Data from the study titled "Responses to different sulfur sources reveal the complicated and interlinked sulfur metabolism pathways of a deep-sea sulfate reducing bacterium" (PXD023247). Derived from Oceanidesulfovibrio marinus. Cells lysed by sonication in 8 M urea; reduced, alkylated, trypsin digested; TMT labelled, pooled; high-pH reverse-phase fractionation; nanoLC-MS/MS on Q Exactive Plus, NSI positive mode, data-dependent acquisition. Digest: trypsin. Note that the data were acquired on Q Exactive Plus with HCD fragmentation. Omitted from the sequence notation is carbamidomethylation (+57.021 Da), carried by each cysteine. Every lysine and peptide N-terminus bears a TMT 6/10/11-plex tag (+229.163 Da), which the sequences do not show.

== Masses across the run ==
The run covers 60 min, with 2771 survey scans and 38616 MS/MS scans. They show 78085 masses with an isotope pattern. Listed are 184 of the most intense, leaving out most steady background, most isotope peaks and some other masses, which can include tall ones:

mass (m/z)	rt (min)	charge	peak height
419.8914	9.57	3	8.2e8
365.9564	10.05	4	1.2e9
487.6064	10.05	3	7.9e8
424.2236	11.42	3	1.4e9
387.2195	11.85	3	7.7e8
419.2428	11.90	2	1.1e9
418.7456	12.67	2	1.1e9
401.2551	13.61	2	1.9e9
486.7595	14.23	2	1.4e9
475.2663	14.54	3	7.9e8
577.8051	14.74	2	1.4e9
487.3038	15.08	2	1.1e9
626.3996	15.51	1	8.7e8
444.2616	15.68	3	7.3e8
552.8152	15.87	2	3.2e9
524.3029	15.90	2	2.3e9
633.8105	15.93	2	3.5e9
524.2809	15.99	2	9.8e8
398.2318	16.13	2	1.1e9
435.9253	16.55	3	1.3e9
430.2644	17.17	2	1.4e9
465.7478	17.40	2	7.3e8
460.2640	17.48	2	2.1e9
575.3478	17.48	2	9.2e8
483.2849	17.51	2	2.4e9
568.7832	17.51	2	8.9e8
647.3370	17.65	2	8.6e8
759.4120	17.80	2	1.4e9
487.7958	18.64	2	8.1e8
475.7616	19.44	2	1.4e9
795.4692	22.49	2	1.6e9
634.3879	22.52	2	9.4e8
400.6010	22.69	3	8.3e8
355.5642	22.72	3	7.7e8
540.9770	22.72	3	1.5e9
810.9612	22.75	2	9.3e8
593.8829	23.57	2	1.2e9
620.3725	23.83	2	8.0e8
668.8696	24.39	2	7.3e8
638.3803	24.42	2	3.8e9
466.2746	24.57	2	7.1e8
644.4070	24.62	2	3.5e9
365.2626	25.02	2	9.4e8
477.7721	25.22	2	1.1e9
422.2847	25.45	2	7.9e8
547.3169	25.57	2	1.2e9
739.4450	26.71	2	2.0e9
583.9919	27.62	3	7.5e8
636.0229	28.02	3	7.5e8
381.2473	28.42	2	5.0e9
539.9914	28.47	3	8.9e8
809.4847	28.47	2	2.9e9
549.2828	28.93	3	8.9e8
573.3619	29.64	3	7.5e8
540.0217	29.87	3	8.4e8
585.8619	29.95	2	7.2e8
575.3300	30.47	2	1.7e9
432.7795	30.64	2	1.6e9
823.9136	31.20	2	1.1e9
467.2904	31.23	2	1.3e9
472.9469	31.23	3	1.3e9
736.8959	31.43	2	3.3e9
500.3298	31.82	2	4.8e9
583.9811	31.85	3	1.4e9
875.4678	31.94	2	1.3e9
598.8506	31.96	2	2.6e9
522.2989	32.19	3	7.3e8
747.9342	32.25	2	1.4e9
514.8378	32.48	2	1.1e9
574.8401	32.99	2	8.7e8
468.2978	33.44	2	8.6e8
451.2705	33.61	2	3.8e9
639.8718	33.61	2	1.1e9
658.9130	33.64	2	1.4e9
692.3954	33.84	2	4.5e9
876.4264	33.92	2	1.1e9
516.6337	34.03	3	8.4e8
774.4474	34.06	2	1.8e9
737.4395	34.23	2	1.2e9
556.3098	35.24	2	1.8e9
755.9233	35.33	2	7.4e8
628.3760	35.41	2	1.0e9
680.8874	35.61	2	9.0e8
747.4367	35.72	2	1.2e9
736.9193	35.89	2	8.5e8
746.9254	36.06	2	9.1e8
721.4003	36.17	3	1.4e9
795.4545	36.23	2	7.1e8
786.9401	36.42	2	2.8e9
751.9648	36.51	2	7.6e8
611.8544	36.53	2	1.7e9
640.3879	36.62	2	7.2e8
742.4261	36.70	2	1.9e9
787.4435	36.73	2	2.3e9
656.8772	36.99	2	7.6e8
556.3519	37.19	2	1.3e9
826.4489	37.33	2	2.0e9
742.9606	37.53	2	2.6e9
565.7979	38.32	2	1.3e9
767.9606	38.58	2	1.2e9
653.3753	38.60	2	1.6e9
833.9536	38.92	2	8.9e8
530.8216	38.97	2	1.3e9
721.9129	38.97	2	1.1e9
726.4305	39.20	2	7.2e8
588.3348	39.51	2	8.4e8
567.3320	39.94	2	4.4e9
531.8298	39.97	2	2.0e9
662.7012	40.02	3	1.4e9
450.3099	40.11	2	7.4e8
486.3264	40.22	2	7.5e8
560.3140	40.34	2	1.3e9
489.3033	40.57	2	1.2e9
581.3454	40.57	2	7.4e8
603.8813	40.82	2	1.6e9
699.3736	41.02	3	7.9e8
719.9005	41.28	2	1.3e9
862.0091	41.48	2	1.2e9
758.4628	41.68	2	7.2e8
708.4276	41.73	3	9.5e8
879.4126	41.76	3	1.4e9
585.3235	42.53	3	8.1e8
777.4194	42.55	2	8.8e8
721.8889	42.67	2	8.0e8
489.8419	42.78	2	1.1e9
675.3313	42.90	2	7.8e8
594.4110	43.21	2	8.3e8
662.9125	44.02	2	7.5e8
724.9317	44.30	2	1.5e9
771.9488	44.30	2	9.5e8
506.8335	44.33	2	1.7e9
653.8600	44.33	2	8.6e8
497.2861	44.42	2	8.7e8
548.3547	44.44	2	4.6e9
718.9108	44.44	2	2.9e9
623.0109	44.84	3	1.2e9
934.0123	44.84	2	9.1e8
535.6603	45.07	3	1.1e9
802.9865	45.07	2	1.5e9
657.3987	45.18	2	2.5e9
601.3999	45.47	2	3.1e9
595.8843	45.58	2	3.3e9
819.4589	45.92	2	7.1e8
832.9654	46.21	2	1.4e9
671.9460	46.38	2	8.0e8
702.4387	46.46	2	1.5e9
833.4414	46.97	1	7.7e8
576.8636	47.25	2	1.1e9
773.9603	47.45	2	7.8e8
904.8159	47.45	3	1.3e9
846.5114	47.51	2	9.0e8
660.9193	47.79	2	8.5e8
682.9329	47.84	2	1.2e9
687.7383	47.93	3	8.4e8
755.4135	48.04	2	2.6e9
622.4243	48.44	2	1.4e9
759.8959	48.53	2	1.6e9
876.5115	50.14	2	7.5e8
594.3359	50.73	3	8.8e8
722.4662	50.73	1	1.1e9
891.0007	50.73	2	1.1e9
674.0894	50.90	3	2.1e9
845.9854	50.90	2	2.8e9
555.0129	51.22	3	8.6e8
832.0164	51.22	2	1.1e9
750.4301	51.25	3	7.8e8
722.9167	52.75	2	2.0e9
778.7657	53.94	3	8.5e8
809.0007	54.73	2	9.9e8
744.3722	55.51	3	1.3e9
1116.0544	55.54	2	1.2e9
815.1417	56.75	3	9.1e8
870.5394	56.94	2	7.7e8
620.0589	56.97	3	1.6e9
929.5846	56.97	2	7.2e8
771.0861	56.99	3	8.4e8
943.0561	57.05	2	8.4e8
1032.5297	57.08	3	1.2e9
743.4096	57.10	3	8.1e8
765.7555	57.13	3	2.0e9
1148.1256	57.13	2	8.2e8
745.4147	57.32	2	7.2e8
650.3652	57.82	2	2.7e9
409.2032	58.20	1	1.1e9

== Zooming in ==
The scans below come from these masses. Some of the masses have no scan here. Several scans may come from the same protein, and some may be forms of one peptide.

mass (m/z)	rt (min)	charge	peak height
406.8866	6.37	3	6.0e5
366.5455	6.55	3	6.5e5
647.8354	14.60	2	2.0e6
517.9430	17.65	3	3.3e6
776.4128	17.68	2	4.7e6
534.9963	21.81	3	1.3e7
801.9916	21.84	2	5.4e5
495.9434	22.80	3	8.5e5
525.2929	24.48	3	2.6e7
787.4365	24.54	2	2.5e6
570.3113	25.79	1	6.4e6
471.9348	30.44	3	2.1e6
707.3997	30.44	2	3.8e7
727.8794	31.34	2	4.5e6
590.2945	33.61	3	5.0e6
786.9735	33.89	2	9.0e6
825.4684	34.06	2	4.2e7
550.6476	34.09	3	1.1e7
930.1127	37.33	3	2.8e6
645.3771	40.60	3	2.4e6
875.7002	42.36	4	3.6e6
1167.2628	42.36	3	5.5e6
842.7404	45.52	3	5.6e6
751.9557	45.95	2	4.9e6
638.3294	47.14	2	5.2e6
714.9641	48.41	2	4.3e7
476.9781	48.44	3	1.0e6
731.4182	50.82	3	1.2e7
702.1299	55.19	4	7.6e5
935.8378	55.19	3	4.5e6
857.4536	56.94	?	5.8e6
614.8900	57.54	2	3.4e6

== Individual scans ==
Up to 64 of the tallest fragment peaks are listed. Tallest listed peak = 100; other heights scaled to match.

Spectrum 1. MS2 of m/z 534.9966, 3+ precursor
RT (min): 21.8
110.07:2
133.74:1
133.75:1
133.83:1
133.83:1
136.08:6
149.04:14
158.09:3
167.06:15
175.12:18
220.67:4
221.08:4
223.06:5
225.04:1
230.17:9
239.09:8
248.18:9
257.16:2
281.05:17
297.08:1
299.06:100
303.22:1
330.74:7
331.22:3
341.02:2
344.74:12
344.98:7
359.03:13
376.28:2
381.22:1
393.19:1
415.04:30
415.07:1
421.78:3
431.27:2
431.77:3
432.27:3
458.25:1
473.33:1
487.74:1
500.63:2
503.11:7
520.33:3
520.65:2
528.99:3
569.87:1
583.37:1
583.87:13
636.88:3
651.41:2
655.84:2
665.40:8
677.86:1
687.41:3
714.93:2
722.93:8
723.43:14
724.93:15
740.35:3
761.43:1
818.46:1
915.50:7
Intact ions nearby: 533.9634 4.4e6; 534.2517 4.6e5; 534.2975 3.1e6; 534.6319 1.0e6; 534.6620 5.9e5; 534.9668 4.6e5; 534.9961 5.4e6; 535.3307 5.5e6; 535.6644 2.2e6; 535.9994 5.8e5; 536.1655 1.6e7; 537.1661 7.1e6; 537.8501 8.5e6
Likeliest peptide: TKPGPGAVYVR (confidence 0.99)
Protein: Divergent polysaccharide deacetylase family protein (E8L03_06140, A0ABX6NED5)
Peak identities: y1 at 175.12 | y7 at 761.43 | y7++ at 381.22 | y8 at 818.46 | y9 at 915.50 | y9++ at 458.25 | y10++ at 636.88 | b1 at 331.22 | b2++ at 344.74 | b4++ at 421.78 | b8++ at 583.87 | b9++ at 665.40 | b10++ at 714.93 | y1-NH3 at 158.09 | y2-NH3 at 257.16 | a1 at 303.22 | precursor-H2O+++ at 528.99 | Y immonium at 136.08 | intact tag at 230.17

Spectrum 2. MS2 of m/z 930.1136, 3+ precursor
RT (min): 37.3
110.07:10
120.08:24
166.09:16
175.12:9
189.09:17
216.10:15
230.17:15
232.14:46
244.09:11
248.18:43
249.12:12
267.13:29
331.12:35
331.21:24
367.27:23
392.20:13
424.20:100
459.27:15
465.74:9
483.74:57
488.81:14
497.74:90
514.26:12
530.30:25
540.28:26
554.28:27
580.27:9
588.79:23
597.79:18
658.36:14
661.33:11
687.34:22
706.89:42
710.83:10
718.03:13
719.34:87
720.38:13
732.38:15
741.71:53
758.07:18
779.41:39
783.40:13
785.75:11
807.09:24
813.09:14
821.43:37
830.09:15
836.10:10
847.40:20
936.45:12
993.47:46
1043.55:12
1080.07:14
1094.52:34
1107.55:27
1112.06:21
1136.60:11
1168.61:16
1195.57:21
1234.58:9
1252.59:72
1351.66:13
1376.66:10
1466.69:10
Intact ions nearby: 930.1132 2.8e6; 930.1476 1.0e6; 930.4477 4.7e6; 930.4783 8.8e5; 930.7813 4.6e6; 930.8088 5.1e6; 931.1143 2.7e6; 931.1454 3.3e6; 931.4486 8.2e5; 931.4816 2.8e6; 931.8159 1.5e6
Likeliest peptide: M(+15.99)HFADFISQDVGTTGDYQAQVGR (confidence 0.99)
Protein: Flagellar hook protein FlgE (DQK91_02065, A0A6P1ZQF5)
Peak identities: y1 at 175.12 | y2 at 232.14 | y3 at 331.21 | y4 at 459.27 | y5 at 530.30 | y6 at 658.36 | y7 at 821.43 | y8 at 936.45 | y9 at 993.47 | y10 at 1094.52 | y11 at 1195.57 | y12 at 1252.59 | y13 at 1351.66 | y14 at 1466.69 | b2 at 514.26 | b3 at 661.33 | b4 at 732.38 | b5 at 847.40 | b5++ at 424.20 | b6++ at 497.74 | b7 at 1107.55 | b7++ at 554.28 | b8++ at 597.79 | b10++ at 719.34 | y12-H2O at 1234.58 | b5-CH4SO at 783.40 | b7-CH4SO at 1043.55 | b8-H2O++ at 588.79 | b10-NH3++ at 710.83 | int. SQ at 216.10 | int. QD at 244.09 | int. SQD at 331.12 | H immonium at 110.07 | F immonium at 120.08 | intact tag at 230.17

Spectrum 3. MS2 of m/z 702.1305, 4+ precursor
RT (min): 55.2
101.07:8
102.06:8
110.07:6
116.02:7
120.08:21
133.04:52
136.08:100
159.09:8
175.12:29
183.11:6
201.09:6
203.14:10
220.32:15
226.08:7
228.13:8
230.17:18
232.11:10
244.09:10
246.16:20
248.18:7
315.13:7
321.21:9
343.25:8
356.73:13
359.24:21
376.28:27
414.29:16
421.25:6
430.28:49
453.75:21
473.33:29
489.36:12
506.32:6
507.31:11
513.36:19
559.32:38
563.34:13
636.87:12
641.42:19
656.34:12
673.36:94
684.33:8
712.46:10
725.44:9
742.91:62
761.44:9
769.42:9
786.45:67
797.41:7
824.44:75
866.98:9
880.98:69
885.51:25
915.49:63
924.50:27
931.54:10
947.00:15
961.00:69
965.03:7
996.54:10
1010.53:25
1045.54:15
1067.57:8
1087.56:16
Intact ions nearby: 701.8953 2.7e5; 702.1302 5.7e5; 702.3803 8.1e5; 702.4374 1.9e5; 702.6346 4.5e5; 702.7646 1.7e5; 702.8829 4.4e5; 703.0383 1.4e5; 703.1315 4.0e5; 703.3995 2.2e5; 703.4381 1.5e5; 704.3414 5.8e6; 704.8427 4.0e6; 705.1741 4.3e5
Likeliest peptide: LAVQAEQFRPDYLCVLNEALAR (confidence 0.99)
Protein: 1-deoxy-D-xylulose 5-phosphate reductoisomerase (dxr, A0ABX6NEX3)
Peak identities: y1 at 175.12 | y2 at 246.16 | y3 at 359.24 | y4 at 430.28 | y5 at 559.32 | y6 at 673.36 | y7 at 786.45 | y8 at 885.51 | y9 at 1045.54 | b1 at 343.25 | b2 at 414.29 | b3 at 513.36 | b4 at 641.42 | b5 at 712.46 | b9++ at 636.87 | b11++ at 742.91 | b12++ at 824.44 | b13++ at 880.98 | b14++ at 961.00 | b15++ at 1010.53 | y6-NH3 at 656.34 | y7-NH3 at 769.42 | int. AE at 201.09 | int. NE-H2O at 226.08 | int. VQ at 228.13 | int. NE at 244.09 | int. NEA at 315.13 | Q immonium at 101.07 | E immonium at 102.06 | F immonium at 120.08 | C(cam) immonium at 133.04 | Y immonium at 136.08 | intact tag at 230.17

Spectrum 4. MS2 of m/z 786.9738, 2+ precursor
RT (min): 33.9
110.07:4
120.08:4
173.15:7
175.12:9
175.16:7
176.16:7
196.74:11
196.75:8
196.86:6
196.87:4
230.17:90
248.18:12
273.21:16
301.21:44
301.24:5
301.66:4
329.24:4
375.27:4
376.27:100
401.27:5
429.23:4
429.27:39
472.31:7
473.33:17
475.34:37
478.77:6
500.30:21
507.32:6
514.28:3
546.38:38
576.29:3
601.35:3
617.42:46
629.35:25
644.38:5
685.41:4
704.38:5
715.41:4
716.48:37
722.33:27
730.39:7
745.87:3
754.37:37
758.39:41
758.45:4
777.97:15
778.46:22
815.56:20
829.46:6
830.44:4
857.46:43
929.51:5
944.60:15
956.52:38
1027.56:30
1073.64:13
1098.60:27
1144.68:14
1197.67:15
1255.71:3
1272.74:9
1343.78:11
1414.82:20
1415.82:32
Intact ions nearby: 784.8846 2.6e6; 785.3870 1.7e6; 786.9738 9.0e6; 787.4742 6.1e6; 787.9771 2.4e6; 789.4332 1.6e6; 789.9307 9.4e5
Likeliest peptide: AQAEEVVAAVK (confidence 0.99)
Protein: HpcH/HpaI aldolase/citrate lyase domain-containing protein (DQK91_00890, A0A6P1ZMJ4)
Peak identities: y1 at 376.27 | y2 at 475.34 | y3 at 546.38 | y4 at 617.42 | y5 at 716.48 | y6 at 815.56 | y7 at 944.60 | y8 at 1073.64 | y9 at 1144.68 | y10 at 1272.74 | b1 at 301.21 | b2 at 429.27 | b3 at 500.30 | b4 at 629.35 | b5 at 758.39 | b6 at 857.46 | b7 at 956.52 | b8 at 1027.56 | b9 at 1098.60 | b10 at 1197.67 | y10-NH3 at 1255.71 | a1 at 273.21 | a2 at 401.27 | a3 at 472.31 | a4 at 601.35 | a5 at 730.39 | a6 at 829.46 | precursor-H2O++ at 777.97 | precursor-NH3++ at 778.46 | intact tag at 230.17

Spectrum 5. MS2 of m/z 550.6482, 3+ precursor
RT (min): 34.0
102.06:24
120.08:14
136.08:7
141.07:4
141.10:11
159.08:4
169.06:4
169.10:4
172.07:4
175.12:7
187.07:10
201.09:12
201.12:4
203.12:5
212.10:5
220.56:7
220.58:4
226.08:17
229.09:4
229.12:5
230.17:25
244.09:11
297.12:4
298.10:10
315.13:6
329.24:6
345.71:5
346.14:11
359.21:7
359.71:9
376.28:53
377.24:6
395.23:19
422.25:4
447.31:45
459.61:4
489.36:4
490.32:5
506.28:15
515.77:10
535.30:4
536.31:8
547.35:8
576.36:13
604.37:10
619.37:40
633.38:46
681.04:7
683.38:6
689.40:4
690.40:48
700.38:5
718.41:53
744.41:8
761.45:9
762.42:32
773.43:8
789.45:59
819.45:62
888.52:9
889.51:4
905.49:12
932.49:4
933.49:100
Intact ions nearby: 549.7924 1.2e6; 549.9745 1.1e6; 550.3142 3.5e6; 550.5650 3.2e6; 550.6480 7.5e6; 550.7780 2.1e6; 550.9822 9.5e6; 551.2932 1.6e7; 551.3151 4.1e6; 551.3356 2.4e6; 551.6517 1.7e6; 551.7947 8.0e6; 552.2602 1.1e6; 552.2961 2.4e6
Likeliest peptide: FLGGNAVEGEAK (confidence 0.99)
Protein: Flagellar hook protein FlgE (DQK91_02065, A0A6P1ZQF5)
Peak identities: y1 at 376.28 | y2 at 447.31 | y3 at 576.36 | y4 at 633.38 | y5 at 762.42 | b1 at 377.24 | b2 at 490.32 | b3 at 547.35 | b4 at 604.37 | b5 at 718.41 | b6 at 789.45 | b7 at 888.52 | y5-H2O at 744.41 | a6 at 761.45 | int. GGN at 229.09 | E immonium at 102.06 | F immonium at 120.08 | intact tag at 230.17

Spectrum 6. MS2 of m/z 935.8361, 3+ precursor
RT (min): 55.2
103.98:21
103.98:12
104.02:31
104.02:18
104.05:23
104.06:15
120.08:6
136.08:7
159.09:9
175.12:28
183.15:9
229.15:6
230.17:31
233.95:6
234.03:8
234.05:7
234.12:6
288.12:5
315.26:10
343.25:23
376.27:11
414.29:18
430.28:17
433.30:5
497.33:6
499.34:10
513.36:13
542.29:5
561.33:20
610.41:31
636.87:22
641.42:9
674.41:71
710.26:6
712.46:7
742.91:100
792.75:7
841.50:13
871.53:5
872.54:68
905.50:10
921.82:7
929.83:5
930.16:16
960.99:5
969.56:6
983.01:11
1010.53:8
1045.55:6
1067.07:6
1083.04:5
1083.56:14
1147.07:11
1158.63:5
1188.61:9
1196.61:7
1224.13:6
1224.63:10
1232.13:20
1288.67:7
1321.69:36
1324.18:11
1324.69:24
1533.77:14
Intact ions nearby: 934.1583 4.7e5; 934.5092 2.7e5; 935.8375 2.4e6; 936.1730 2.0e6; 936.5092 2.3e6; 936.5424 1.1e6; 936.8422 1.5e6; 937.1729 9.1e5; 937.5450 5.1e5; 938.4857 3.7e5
Same neutral mass as scan 3, at another charge and at about the same time. Recurring here: that scan's b5, b9++, b11++, b14++, b15++, y1, y4 and y9.
Likeliest peptide: LAVQAEQFRPDYLCVLNEALAR (confidence 0.99)
Protein: 1-deoxy-D-xylulose 5-phosphate reductoisomerase (dxr, A0ABX6NEX3)
Peak identities: y1 at 175.12 | y4 at 430.28 | y9 at 1045.55 | y10 at 1158.63 | y11 at 1321.69 | y13 at 1533.77 | y16++ at 983.01 | y18++ at 1083.04 | y19++ at 1147.07 | y20++ at 1196.61 | y21++ at 1232.13 | b1 at 343.25 | b2 at 414.29 | b3 at 513.36 | b4 at 641.42 | b5 at 712.46 | b6 at 841.50 | b7 at 969.56 | b9++ at 636.87 | b11++ at 742.91 | b14++ at 960.99 | b15++ at 1010.53 | b16++ at 1067.07 | b18++ at 1188.61 | b19++ at 1224.13 | y5-NH3 at 542.29 | a1 at 315.26 | precursor-H2O+++ at 929.83 | precursor-NH3+++ at 930.16 | F immonium at 120.08 | Y immonium at 136.08 | intact tag at 230.17 | b19++ isotope at 1224.63

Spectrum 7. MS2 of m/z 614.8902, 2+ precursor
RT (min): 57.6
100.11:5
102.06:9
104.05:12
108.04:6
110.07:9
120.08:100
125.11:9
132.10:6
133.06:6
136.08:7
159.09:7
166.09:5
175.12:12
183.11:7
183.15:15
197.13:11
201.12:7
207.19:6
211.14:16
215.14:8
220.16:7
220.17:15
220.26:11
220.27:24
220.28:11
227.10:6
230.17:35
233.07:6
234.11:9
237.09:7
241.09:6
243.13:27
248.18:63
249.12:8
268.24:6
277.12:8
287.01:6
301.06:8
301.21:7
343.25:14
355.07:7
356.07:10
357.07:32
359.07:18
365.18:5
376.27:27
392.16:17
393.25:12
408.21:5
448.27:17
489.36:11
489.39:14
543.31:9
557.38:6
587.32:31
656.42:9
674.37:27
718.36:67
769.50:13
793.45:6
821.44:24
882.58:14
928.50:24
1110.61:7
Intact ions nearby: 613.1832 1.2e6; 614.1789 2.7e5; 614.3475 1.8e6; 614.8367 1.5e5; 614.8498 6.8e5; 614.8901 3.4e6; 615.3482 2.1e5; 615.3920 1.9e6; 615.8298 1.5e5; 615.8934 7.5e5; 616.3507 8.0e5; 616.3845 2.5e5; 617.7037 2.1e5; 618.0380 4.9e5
Likeliest peptide: no reliable match

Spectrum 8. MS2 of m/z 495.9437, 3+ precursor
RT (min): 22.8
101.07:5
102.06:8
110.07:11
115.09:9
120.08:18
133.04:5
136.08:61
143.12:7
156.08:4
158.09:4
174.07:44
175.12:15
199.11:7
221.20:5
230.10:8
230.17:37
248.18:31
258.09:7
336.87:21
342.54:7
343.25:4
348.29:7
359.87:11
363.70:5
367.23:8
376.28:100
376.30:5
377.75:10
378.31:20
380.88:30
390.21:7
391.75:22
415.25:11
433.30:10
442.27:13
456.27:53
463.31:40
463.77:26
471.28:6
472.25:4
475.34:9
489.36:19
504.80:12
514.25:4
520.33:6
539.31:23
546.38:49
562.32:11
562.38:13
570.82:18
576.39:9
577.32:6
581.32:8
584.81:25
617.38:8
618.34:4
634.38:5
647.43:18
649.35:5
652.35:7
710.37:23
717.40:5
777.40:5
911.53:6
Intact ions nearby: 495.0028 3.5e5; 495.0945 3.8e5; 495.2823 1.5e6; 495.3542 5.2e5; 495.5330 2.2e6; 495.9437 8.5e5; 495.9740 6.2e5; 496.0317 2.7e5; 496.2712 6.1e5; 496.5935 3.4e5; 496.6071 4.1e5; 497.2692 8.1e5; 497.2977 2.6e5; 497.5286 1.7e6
Likeliest peptide: NAFSQM(+15.99)SVK (confidence 0.99)
Protein: DUF4892 domain-containing protein (E8L03_16110, A0ABX6NL45)
Peak identities: y1 at 376.28 | y2 at 475.34 | y3 at 562.38 | b2 at 415.25 | b3 at 562.32 | b4 at 649.35 | b5 at 777.40 | Q immonium at 101.07 | F immonium at 120.08 | intact tag at 230.17

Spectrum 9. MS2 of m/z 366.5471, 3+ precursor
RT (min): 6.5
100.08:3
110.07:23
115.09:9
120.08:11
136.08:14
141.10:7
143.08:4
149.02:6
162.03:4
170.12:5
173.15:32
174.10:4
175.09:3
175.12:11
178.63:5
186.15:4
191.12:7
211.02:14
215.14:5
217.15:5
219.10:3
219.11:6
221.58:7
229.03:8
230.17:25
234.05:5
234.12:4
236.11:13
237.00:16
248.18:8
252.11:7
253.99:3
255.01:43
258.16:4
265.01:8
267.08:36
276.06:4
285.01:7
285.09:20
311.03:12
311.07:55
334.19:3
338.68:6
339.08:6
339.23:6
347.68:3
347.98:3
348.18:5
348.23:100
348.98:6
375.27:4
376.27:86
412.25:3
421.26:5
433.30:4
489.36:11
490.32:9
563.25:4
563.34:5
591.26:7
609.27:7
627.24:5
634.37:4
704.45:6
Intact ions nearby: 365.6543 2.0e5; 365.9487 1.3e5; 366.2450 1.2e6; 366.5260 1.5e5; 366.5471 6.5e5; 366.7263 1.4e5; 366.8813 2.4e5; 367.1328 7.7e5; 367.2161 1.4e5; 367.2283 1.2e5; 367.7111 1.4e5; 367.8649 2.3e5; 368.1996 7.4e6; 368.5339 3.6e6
Likeliest peptide: none found

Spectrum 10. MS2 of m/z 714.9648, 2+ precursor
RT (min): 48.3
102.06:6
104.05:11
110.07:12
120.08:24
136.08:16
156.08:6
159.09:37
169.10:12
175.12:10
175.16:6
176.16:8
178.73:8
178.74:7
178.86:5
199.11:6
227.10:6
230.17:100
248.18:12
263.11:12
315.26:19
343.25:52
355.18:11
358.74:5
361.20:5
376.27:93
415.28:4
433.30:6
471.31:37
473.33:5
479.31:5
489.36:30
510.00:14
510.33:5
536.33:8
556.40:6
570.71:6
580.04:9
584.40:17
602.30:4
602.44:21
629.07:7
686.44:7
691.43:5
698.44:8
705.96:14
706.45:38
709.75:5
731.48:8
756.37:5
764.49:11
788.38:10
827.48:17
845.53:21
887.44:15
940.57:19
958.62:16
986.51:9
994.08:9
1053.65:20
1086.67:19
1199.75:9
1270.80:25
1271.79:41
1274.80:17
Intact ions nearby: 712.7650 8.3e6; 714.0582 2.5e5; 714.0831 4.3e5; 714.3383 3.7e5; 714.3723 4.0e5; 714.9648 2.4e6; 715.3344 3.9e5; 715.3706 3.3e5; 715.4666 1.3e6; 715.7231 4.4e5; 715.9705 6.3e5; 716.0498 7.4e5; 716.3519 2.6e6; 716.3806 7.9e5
Likeliest peptide: LQLNELIK (confidence 0.99)
Protein: Tol-pal system protein YbgF (ygbF, A0A6P1ZIG2)
Peak identities: y1 at 376.27 | y2 at 489.36 | y3 at 602.44 | y4 at 731.48 | y5 at 845.53 | y6 at 958.62 | y7 at 1086.67 | b1 at 343.25 | b2 at 471.31 | b3 at 584.40 | b4 at 698.44 | b5 at 827.48 | b6 at 940.57 | b7 at 1053.65 | a1 at 315.26 | a3 at 556.40 | precursor-H2O++ at 705.96 | precursor-NH3++ at 706.45 | E immonium at 102.06 | intact tag at 230.17

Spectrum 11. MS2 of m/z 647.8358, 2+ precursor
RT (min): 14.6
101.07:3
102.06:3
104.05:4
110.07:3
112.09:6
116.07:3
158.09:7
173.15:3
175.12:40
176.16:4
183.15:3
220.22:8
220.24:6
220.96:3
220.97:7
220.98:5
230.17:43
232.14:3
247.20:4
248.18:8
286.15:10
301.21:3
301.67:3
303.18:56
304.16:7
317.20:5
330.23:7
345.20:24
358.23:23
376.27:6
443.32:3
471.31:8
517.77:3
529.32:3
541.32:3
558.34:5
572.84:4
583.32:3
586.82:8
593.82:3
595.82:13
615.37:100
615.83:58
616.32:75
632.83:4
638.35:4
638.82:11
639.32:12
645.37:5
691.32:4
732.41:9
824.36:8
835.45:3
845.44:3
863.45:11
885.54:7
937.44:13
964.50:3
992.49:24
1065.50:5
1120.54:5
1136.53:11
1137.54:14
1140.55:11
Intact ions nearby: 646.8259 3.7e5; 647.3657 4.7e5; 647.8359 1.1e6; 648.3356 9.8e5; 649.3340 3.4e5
Likeliest peptide: QLSSSMEQR (confidence 0.99)
Protein: ABC transporter ATP-binding protein (DQK91_10370, A0A6P1ZGT4)
Peak identities: y1 at 175.12 | y2 at 303.18 | y7 at 824.36 | y8 at 937.44 | b1 at 358.23 | b2 at 471.31 | b3 at 558.34 | b4 at 645.37 | b5 at 732.41 | b6 at 863.45 | b7 at 992.49 | y1-NH3 at 158.09 | y2-NH3 at 286.15 | b3-NH3 at 541.32 | b6-H2O at 845.44 | a1 at 330.23 | a2 at 443.32 | a6 at 835.45 | a7 at 964.50 | precursor-H2O++ at 638.82 | precursor-NH3++ at 639.32 | Q immonium at 101.07 | E immonium at 102.06 | M immonium at 104.05 | R-NH3 immonium at 112.09 | intact tag at 230.17

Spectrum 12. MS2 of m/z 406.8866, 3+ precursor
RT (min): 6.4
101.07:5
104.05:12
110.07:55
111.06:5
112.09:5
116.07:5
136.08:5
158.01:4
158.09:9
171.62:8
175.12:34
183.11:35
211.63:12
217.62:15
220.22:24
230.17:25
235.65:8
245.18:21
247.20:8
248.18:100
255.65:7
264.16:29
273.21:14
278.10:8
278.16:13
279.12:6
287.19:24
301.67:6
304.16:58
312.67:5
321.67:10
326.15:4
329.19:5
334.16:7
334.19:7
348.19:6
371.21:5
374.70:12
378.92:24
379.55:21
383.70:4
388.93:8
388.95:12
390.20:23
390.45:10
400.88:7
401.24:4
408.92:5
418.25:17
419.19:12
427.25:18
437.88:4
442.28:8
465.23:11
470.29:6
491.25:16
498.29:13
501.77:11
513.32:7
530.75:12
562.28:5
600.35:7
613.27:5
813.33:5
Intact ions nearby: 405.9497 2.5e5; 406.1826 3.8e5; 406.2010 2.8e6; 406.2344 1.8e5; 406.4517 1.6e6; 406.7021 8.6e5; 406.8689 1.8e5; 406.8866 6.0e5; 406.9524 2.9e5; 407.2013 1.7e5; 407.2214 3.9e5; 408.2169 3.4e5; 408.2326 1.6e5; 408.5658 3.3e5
Likeliest peptide: no peptide assigned

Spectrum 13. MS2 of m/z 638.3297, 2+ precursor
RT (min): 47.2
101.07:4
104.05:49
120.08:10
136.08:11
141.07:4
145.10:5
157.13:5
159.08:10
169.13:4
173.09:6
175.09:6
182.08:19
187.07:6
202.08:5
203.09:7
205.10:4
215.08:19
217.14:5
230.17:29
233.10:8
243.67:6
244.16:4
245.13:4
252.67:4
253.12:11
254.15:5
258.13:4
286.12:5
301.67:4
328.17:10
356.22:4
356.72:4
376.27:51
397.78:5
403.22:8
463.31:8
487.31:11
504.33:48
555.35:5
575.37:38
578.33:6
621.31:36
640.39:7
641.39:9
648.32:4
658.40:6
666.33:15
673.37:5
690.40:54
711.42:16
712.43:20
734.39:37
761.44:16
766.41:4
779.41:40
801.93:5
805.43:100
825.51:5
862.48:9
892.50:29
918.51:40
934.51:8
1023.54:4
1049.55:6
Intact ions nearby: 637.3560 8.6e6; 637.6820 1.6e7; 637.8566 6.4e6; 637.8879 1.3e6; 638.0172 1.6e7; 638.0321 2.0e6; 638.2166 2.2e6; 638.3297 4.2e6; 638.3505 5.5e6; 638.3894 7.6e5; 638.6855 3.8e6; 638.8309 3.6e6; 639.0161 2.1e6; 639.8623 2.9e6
Likeliest peptide: YEGSIIMAY (confidence 0.99)
Protein: DUF4892 domain-containing protein (E8L03_16110, A0ABX6NL45)
Peak identities: y1 at 182.08 | y2 at 253.12 | b4 at 666.33 | b5 at 779.41 | b6 at 892.50 | b7 at 1023.54 | b4-H2O at 648.32 | M immonium at 104.05 | Y immonium at 136.08 | intact tag at 230.17

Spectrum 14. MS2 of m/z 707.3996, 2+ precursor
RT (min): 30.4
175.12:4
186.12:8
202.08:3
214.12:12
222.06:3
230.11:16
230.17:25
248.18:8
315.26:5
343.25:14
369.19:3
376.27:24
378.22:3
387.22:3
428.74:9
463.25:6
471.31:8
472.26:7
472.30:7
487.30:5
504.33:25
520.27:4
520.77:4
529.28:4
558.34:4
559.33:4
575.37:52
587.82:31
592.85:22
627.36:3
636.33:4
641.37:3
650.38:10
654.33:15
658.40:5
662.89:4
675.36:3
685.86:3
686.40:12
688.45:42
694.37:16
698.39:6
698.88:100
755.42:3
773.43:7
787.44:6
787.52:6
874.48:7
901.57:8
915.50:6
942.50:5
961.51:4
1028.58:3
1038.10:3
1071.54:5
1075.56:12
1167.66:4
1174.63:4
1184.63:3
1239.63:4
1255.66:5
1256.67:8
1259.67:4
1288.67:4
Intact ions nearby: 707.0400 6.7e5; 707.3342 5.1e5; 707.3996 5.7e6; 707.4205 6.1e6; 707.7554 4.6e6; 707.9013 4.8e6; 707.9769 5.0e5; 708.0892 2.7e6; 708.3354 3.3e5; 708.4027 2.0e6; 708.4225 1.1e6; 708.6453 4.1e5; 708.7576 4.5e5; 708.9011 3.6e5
Likeliest peptide: LESVEQIRPN (confidence 0.99)
Protein: Tol-pal system protein YbgF (ygbF, A0A6P1ZIG2)
Peak identities: y2 at 230.11 | y5 at 627.36 | y8 at 942.50 | y9 at 1071.54 | b1 at 343.25 | b2 at 472.30 | b3 at 559.33 | b4 at 658.40 | b5 at 787.44 | b6 at 915.50 | b7 at 1028.58 | b8++ at 592.85 | b9++ at 641.37 | y3-NH3 at 369.19 | b8-NH3 at 1167.66 | a1 at 315.26 | precursor-H2O++ at 698.39 | precursor-NH3++ at 698.88 | intact tag at 230.17

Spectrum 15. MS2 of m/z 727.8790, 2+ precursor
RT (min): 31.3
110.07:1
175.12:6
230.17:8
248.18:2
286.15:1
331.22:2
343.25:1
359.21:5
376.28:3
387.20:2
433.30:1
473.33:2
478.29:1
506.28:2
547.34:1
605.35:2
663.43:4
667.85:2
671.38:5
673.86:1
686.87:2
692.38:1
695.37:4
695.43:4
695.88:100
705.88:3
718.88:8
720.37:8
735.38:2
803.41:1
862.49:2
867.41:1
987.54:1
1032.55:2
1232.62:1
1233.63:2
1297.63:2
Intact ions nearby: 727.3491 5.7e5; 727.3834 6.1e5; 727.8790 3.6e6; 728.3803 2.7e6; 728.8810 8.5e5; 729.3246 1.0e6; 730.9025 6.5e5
Likeliest peptide: EFVDM(+15.99)IATQR (confidence 0.99)
Protein: Flagellar hook protein FlgE (DQK91_02065, A0A6P1ZQF5)
Peak identities: y1 at 175.12 | y6 at 735.38 | b1 at 359.21 | b2 at 506.28 | b3 at 605.35 | b4 at 720.37 | b5 at 867.41 | y2-NH3 at 286.15 | y3-NH3 at 387.20 | y6-CH4SO at 671.38 | y9-CH4SO at 1032.55 | b5-CH4SO at 803.41 | b7-CH4SO at 987.54 | a1 at 331.22 | a2 at 478.29 | a4 at 692.38 | precursor-CH4SO++ at 695.88 | intact tag at 230.17

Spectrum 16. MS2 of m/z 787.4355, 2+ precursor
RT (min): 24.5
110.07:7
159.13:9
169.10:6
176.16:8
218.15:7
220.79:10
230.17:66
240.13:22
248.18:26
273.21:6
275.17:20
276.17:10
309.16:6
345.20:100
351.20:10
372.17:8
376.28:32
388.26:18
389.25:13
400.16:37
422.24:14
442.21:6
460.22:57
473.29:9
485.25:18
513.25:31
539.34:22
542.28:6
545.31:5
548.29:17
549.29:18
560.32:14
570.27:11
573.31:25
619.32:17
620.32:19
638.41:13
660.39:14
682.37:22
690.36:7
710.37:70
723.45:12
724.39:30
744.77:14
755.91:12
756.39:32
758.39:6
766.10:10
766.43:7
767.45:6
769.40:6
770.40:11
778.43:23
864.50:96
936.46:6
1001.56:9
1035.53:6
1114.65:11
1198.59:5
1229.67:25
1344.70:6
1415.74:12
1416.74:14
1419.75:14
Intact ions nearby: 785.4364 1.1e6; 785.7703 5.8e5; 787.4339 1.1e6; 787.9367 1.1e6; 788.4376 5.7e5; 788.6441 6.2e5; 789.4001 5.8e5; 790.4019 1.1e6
Likeliest peptide: DDISFDIYK (confidence 0.90)
Protein: ABC transporter ATP-binding protein (DQK91_10370, A0A6P1ZGT4)
Peak identities: y1 at 376.28 | y2 at 539.34 | y4 at 767.45 | y6 at 1001.56 | y7 at 1114.65 | y8 at 1229.67 | b1 at 345.20 | b2 at 460.22 | b3 at 573.31 | b7 at 1035.53 | b8 at 1198.59 | b2-H2O at 442.21 | a3 at 545.31 | precursor-H2O++ at 778.43 | intact tag at 230.17

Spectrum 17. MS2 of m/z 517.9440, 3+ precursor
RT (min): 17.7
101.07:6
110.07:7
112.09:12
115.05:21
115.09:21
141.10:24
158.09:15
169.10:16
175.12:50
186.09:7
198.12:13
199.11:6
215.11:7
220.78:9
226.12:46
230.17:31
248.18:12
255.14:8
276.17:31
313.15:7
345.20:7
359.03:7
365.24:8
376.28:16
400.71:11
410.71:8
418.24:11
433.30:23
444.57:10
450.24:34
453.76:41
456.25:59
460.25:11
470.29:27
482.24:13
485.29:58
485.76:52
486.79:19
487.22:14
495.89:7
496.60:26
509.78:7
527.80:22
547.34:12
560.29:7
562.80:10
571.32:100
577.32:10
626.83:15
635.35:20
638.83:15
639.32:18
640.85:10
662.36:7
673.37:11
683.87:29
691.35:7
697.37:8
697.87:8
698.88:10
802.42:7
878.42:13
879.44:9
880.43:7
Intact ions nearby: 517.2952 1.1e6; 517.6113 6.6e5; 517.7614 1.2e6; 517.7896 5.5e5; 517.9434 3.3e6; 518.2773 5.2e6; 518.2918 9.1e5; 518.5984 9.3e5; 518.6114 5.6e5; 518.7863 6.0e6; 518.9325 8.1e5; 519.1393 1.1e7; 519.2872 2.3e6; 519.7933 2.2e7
Likeliest peptide: REGNNLFSETR (confidence 0.90)
Protein: Flagellar hook protein FlgE (DQK91_02065, A0A6P1ZQF5)
Peak identities: y1 at 175.12 | y2 at 276.17 | b5++ at 400.71 | b9++ at 638.83 | y1-NH3 at 158.09 | R-NH3 immonium at 112.09 | intact tag at 230.17

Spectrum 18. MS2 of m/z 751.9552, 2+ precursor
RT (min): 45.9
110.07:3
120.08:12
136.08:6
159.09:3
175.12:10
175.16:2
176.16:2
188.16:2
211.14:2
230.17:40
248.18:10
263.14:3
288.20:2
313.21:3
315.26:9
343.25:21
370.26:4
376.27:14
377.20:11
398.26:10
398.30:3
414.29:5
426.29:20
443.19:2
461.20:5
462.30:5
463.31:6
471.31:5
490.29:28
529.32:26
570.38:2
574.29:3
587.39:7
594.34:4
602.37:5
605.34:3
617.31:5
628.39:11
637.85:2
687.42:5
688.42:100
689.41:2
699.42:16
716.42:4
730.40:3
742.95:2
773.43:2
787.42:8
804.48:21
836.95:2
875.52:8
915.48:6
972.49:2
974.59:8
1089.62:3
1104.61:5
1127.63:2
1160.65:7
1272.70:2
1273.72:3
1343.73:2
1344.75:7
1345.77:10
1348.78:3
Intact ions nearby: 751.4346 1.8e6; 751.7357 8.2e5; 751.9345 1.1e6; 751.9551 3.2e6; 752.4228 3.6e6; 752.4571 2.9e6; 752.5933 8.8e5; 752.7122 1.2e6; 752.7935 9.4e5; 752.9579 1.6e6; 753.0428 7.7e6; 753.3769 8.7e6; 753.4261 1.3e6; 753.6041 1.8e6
Likeliest peptide: IADVAPLMSK (confidence 0.99)
Protein: Peptidase M48 (E8L03_08090, A0ABX6NH11)
Peak identities: y1 at 376.27 | y2 at 463.31 | y3 at 594.34 | y5 at 804.48 | y6 at 875.52 | y7 at 974.59 | y8 at 1089.62 | y9 at 1160.65 | b1 at 343.25 | b2 at 414.29 | b3 at 529.32 | b4 at 628.39 | b5 at 699.42 | b9 at 1127.63 | a1 at 315.26 | precursor-H2O++ at 742.95 | intact tag at 230.17

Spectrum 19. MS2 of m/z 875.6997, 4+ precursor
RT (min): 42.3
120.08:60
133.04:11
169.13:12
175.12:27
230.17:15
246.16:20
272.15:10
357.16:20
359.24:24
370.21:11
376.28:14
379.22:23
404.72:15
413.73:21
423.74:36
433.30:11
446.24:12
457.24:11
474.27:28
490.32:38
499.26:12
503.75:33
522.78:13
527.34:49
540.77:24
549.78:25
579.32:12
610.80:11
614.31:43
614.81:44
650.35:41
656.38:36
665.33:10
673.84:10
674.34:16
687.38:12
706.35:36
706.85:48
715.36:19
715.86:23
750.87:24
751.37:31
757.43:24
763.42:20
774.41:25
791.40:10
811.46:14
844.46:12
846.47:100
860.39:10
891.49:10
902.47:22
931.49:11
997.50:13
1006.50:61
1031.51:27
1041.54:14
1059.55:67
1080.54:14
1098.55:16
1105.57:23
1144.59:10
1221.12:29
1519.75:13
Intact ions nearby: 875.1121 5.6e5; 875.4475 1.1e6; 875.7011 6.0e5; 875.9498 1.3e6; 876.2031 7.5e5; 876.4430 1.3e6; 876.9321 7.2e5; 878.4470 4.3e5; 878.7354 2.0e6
Likeliest peptide: ESPLTSSQPPNTAGLGTISSNSLEQSNVDLAR (confidence 0.99)
Protein: Flagellar hook protein FlgE (DQK91_02065, A0A6P1ZQF5)
Peak identities: y1 at 175.12 | y2 at 246.16 | y3 at 359.24 | y4 at 474.27 | y6 at 687.38 | y7 at 774.41 | y8 at 902.47 | y9 at 1031.51 | y10 at 1144.59 | y14 at 1519.75 | y24++ at 1221.12 | b2 at 446.24 | b4 at 656.38 | b5 at 757.43 | b6 at 844.46 | b7 at 931.49 | b8 at 1059.55 | y4-NH3 at 457.24 | b8-H2O at 1041.54 | intact tag at 230.17

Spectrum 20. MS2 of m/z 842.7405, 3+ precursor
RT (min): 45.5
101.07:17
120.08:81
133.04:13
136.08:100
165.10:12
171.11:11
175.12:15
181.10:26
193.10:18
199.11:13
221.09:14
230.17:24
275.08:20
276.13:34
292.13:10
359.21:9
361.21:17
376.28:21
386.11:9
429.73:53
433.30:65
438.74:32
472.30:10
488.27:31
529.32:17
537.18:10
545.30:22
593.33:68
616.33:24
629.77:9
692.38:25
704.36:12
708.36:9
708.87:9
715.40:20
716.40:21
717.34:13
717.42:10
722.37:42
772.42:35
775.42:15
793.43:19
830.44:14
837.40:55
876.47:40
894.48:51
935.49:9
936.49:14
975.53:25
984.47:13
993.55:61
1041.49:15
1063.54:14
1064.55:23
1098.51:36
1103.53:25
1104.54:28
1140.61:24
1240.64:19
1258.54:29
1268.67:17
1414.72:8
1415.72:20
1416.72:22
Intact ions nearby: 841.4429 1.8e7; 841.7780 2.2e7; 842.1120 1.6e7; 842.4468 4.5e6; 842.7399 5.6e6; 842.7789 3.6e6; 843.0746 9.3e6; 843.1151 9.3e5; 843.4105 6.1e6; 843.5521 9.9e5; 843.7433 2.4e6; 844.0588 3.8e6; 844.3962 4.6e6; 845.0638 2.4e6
Likeliest peptide: ELGYTTVFQCGGFDECGK (confidence 0.99)
Protein: DUF4892 domain-containing protein (E8L03_16110, A0ABX6NL45)
Peak identities: y1 at 376.28 | y2 at 433.30 | y3 at 593.33 | y4 at 722.37 | y5 at 837.40 | y6 at 984.47 | y7 at 1041.49 | y8 at 1098.51 | y9 at 1258.54 | y9++ at 629.77 | b1 at 359.21 | b2 at 472.30 | b3 at 529.32 | b4 at 692.38 | b5 at 793.43 | b6 at 894.48 | b7 at 993.55 | b8 at 1140.61 | b9 at 1268.67 | y4-H2O at 704.36 | b5-H2O at 775.42 | b6-H2O at 876.47 | b7-H2O at 975.53 | int. LG at 171.11 | int. GY-CO at 193.10 | int. GY at 221.09 | int. CGG at 275.08 | int. FQ at 276.13 | Q immonium at 101.07 | F immonium at 120.08 | C(cam) immonium at 133.04 | Y immonium at 136.08 | intact tag at 230.17

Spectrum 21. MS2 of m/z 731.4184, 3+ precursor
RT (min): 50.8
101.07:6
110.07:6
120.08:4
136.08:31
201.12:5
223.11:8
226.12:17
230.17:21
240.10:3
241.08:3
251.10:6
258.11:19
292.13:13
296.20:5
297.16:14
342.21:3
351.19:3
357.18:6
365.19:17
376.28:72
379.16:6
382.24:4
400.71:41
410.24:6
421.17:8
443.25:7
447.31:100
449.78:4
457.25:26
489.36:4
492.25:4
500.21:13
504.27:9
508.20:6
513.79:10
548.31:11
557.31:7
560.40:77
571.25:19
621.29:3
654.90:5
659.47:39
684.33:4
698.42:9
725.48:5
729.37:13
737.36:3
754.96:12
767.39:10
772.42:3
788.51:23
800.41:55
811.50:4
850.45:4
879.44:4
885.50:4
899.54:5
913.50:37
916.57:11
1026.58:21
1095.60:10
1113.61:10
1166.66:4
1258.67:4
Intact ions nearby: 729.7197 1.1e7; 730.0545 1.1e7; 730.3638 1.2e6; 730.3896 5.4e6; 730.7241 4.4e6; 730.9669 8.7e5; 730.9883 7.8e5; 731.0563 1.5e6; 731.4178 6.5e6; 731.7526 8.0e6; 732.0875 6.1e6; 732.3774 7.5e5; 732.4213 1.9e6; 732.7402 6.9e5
Likeliest peptide: Q(-17.03)YPQAILSYQEVIAK (confidence 0.65); else QYPQ(-17.03)AILSYQEVIAK (confidence 0.05)
Positional isomers that this scan does not fully resolve.
Protein: Tol-pal system protein YbgF (ygbF, A0A6P1ZIG2), if the peptide is right
Peak identities, assuming the first: y1 at 376.28 | y2 at 447.31 | y3 at 560.40 | y4 at 659.47 | y5 at 788.51 | y6 at 916.57 | y8 at 1166.66 | b2 at 504.27 | b4 at 729.37 | b5 at 800.41 | b6 at 913.50 | b7 at 1026.58 | b8 at 1113.61 | y6-NH3 at 899.54 | y6-H2O++ at 449.78 | b8-H2O at 1095.60 | b9-H2O at 1258.67 | a5 at 772.42 | a6 at 885.50 | int. LS at 201.12 | int. SY-CO at 223.11 | int. PQ at 226.12 | int. QE-H2O at 240.10 | int. SY at 251.10 | int. QE at 258.11 | int. YQ at 292.13 | int. PQA at 297.16 | int. QEV at 357.18 | int. SYQ at 379.16 | int. PQAI at 410.24 | int. YQE at 421.17 | int. LSYQ at 492.25 | int. SYQE at 508.20 | Q immonium at 101.07 | Y immonium at 136.08 | intact tag at 230.17

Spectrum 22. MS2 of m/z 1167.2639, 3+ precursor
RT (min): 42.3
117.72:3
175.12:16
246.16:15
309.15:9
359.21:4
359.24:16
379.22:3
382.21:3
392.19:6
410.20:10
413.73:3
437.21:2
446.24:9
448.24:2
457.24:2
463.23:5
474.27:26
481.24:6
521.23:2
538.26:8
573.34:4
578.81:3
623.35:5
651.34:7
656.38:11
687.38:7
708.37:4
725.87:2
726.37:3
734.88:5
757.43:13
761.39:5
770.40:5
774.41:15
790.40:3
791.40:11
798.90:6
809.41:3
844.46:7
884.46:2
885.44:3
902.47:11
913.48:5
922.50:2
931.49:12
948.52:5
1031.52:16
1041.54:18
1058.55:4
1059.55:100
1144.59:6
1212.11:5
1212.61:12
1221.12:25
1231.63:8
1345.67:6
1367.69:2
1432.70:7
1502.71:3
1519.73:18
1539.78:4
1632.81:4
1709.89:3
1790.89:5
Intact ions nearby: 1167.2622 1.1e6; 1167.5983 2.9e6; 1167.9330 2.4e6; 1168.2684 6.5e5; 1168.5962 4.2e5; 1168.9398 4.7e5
Same neutral mass as scan 19, at another charge and at about the same time. Shared peaks include that scan's y4, y6, y7, y8, y9, y10, y14 and y24++.
Likeliest peptide: ESPLTSSQPPNTAGLGTISSNSLEQSNVDLAR (confidence 0.99)
Protein: Flagellar hook protein FlgE (DQK91_02065, A0A6P1ZQF5)
Peak identities: y1 at 175.12 | y2 at 246.16 | y3 at 359.24 | y4 at 474.27 | y5 at 573.34 | y6 at 687.38 | y7 at 774.41 | y8 at 902.47 | y9 at 1031.52 | y10 at 1144.59 | y11 at 1231.63 | y12 at 1345.67 | y13 at 1432.70 | y14 at 1519.73 | y15 at 1632.81 | y17 at 1790.89 | y24++ at 1221.12 | b1 at 359.21 | b2 at 446.24 | b4 at 656.38 | b5 at 757.43 | b6 at 844.46 | b7 at 931.49 | b8 at 1059.55 | b11 at 1367.69 | b13 at 1539.78 | b15 at 1709.89 | y4-NH3 at 457.24 | y8-H2O at 884.46 | y8-NH3 at 885.44 | y14-NH3 at 1502.71 | y24-H2O++ at 1212.11 | y24-NH3++ at 1212.61 | b7-H2O at 913.48 | b8-H2O at 1041.54 | int. PPN at 309.15 | int. SQPP at 410.20 | int. QPPN at 437.21 | int. PPNTA at 481.24 | int. PPNTAG at 538.26

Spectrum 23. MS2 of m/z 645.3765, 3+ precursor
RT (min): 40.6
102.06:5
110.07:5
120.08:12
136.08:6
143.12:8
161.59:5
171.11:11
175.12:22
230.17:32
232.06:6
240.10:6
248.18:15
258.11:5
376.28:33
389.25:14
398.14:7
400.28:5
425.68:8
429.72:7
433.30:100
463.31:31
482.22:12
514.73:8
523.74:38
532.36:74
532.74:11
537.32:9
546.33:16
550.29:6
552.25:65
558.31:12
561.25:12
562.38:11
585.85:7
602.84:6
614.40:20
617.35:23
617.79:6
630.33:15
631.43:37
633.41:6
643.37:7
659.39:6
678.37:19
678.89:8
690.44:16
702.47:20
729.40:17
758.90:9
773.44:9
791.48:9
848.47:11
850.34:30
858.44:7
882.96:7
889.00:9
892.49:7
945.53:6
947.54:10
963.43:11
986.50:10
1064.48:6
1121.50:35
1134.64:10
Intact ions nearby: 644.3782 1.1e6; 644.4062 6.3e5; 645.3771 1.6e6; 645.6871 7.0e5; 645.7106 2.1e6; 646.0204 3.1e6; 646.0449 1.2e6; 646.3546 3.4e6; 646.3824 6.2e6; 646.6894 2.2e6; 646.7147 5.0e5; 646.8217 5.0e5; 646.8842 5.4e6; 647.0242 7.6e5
Likeliest peptide: KAQASEMLLDTLR (confidence 0.45)
Protein: Phenylacetate--CoA ligase family protein (E8L03_13055, A0ABX6NGW4), if the peptide is right
Peak identities: y1 at 175.12 | y3 at 389.25 | b6++ at 537.32 | b7++ at 602.84 | b8++ at 659.39 | b10++ at 773.44 | E immonium at 102.06 | intact tag at 230.17
Likely also present: M(+15.99)NDEDLTGLAVVGK (3+, m/z 646.02): y1 at 376.28 | y2 at 433.30 | y3 at 532.36 | y4 at 631.43 | y5 at 702.47 | b5 at 850.34 | b6 at 963.43 | b7 at 1064.48 | b8 at 1121.50

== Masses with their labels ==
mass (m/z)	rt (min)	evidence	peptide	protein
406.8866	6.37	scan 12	unassigned	-
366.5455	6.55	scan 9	unassigned	-
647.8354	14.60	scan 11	QLSSSMEQR	ABC transporter ATP-binding protein (A0A6P1ZGT4)
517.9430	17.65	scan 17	REGNNLFSETR	Flagellar hook protein FlgE (A0A6P1ZQF5)
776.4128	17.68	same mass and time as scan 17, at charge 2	REGNNLFSETR	Flagellar hook protein FlgE (A0A6P1ZQF5)
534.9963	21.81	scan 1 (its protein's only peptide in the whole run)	TKPGPGAVYVR	Divergent polysaccharide deacetylase family protein (A0ABX6NED5) (rests on one peptide)
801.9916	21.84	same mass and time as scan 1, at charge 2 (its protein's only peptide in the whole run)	TKPGPGAVYVR	Divergent polysaccharide deacetylase family protein (A0ABX6NED5) (rests on one peptide)
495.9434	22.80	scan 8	NAFSQM(+15.99)SVK	DUF4892 domain-containing protein (A0ABX6NL45)
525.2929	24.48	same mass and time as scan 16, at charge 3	DDISFDIYK	ABC transporter ATP-binding protein (A0A6P1ZGT4)
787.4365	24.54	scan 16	DDISFDIYK	ABC transporter ATP-binding protein (A0A6P1ZGT4)
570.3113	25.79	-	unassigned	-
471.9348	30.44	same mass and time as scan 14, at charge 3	LESVEQIRPN	ygbF
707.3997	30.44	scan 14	LESVEQIRPN	ygbF
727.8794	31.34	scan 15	EFVDM(+15.99)IATQR	Flagellar hook protein FlgE (A0A6P1ZQF5)
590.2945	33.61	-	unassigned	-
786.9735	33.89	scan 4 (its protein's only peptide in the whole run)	AQAEEVVAAVK	HpcH/HpaI aldolase/citrate lyase domain-containing protein (A0A6P1ZMJ4) (rests on one peptide)
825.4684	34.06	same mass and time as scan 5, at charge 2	FLGGNAVEGEAK	Flagellar hook protein FlgE (A0A6P1ZQF5)
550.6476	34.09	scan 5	FLGGNAVEGEAK	Flagellar hook protein FlgE (A0A6P1ZQF5)
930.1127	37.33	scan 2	M(+15.99)HFADFISQDVGTTGDYQAQVGR	Flagellar hook protein FlgE (A0A6P1ZQF5)
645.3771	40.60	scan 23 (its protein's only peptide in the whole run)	KAQASEMLLDTLR (only a guess)	Phenylacetate--CoA ligase family protein (A0ABX6NGW4), if the peptide is right (rests on one peptide)
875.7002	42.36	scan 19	ESPLTSSQPPNTAGLGTISSNSLEQSNVDLAR	Flagellar hook protein FlgE (A0A6P1ZQF5)
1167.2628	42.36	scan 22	ESPLTSSQPPNTAGLGTISSNSLEQSNVDLAR	Flagellar hook protein FlgE (A0A6P1ZQF5)
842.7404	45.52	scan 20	ELGYTTVFQCGGFDECGK	DUF4892 domain-containing protein (A0ABX6NL45)
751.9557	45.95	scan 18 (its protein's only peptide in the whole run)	IADVAPLMSK	Peptidase M48 (A0ABX6NH11) (rests on one peptide)
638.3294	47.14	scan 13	YEGSIIMAY	DUF4892 domain-containing protein (A0ABX6NL45)
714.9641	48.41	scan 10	LQLNELIK	ygbF
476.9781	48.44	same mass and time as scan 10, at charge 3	LQLNELIK	ygbF
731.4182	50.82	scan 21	Q(-17.03)YPQAILSYQEVIAK (uncertain)	ygbF, if the peptide is right
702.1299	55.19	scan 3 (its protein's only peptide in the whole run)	LAVQAEQFRPDYLCVLNEALAR	dxr (rests on one peptide)
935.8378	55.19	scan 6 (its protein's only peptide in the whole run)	LAVQAEQFRPDYLCVLNEALAR	dxr (rests on one peptide)
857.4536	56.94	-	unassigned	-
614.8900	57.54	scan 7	unassigned	-

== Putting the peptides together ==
- Scans 2, 5, 15, 17, 19 and 22: 5 peptides of Flagellar hook protein FlgE (DQK91_02065, A0A6P1ZQF5). These scans cover residues 41-63, 277-288 and 489-541 of its 565 residues.
- Scans 8, 13 and 20: 3 peptides of DUF4892 domain-containing protein (E8L03_16110, A0ABX6NL45). These scans cover residues 42-50, 106-123 and 146-154 of its 334 residues.
- Scans 10 and 14: 2 peptides of Tol-pal system protein YbgF (ygbF, A0A6P1ZIG2). These scans cover residues 41-50 and 245-252 of its 271 residues. Scan 21 may belong here too.
- Scans 11 and 16: 2 peptides of ABC transporter ATP-binding protein (DQK91_10370, A0A6P1ZGT4). These scans cover residues 31-39 and 141-149 of its 255 residues.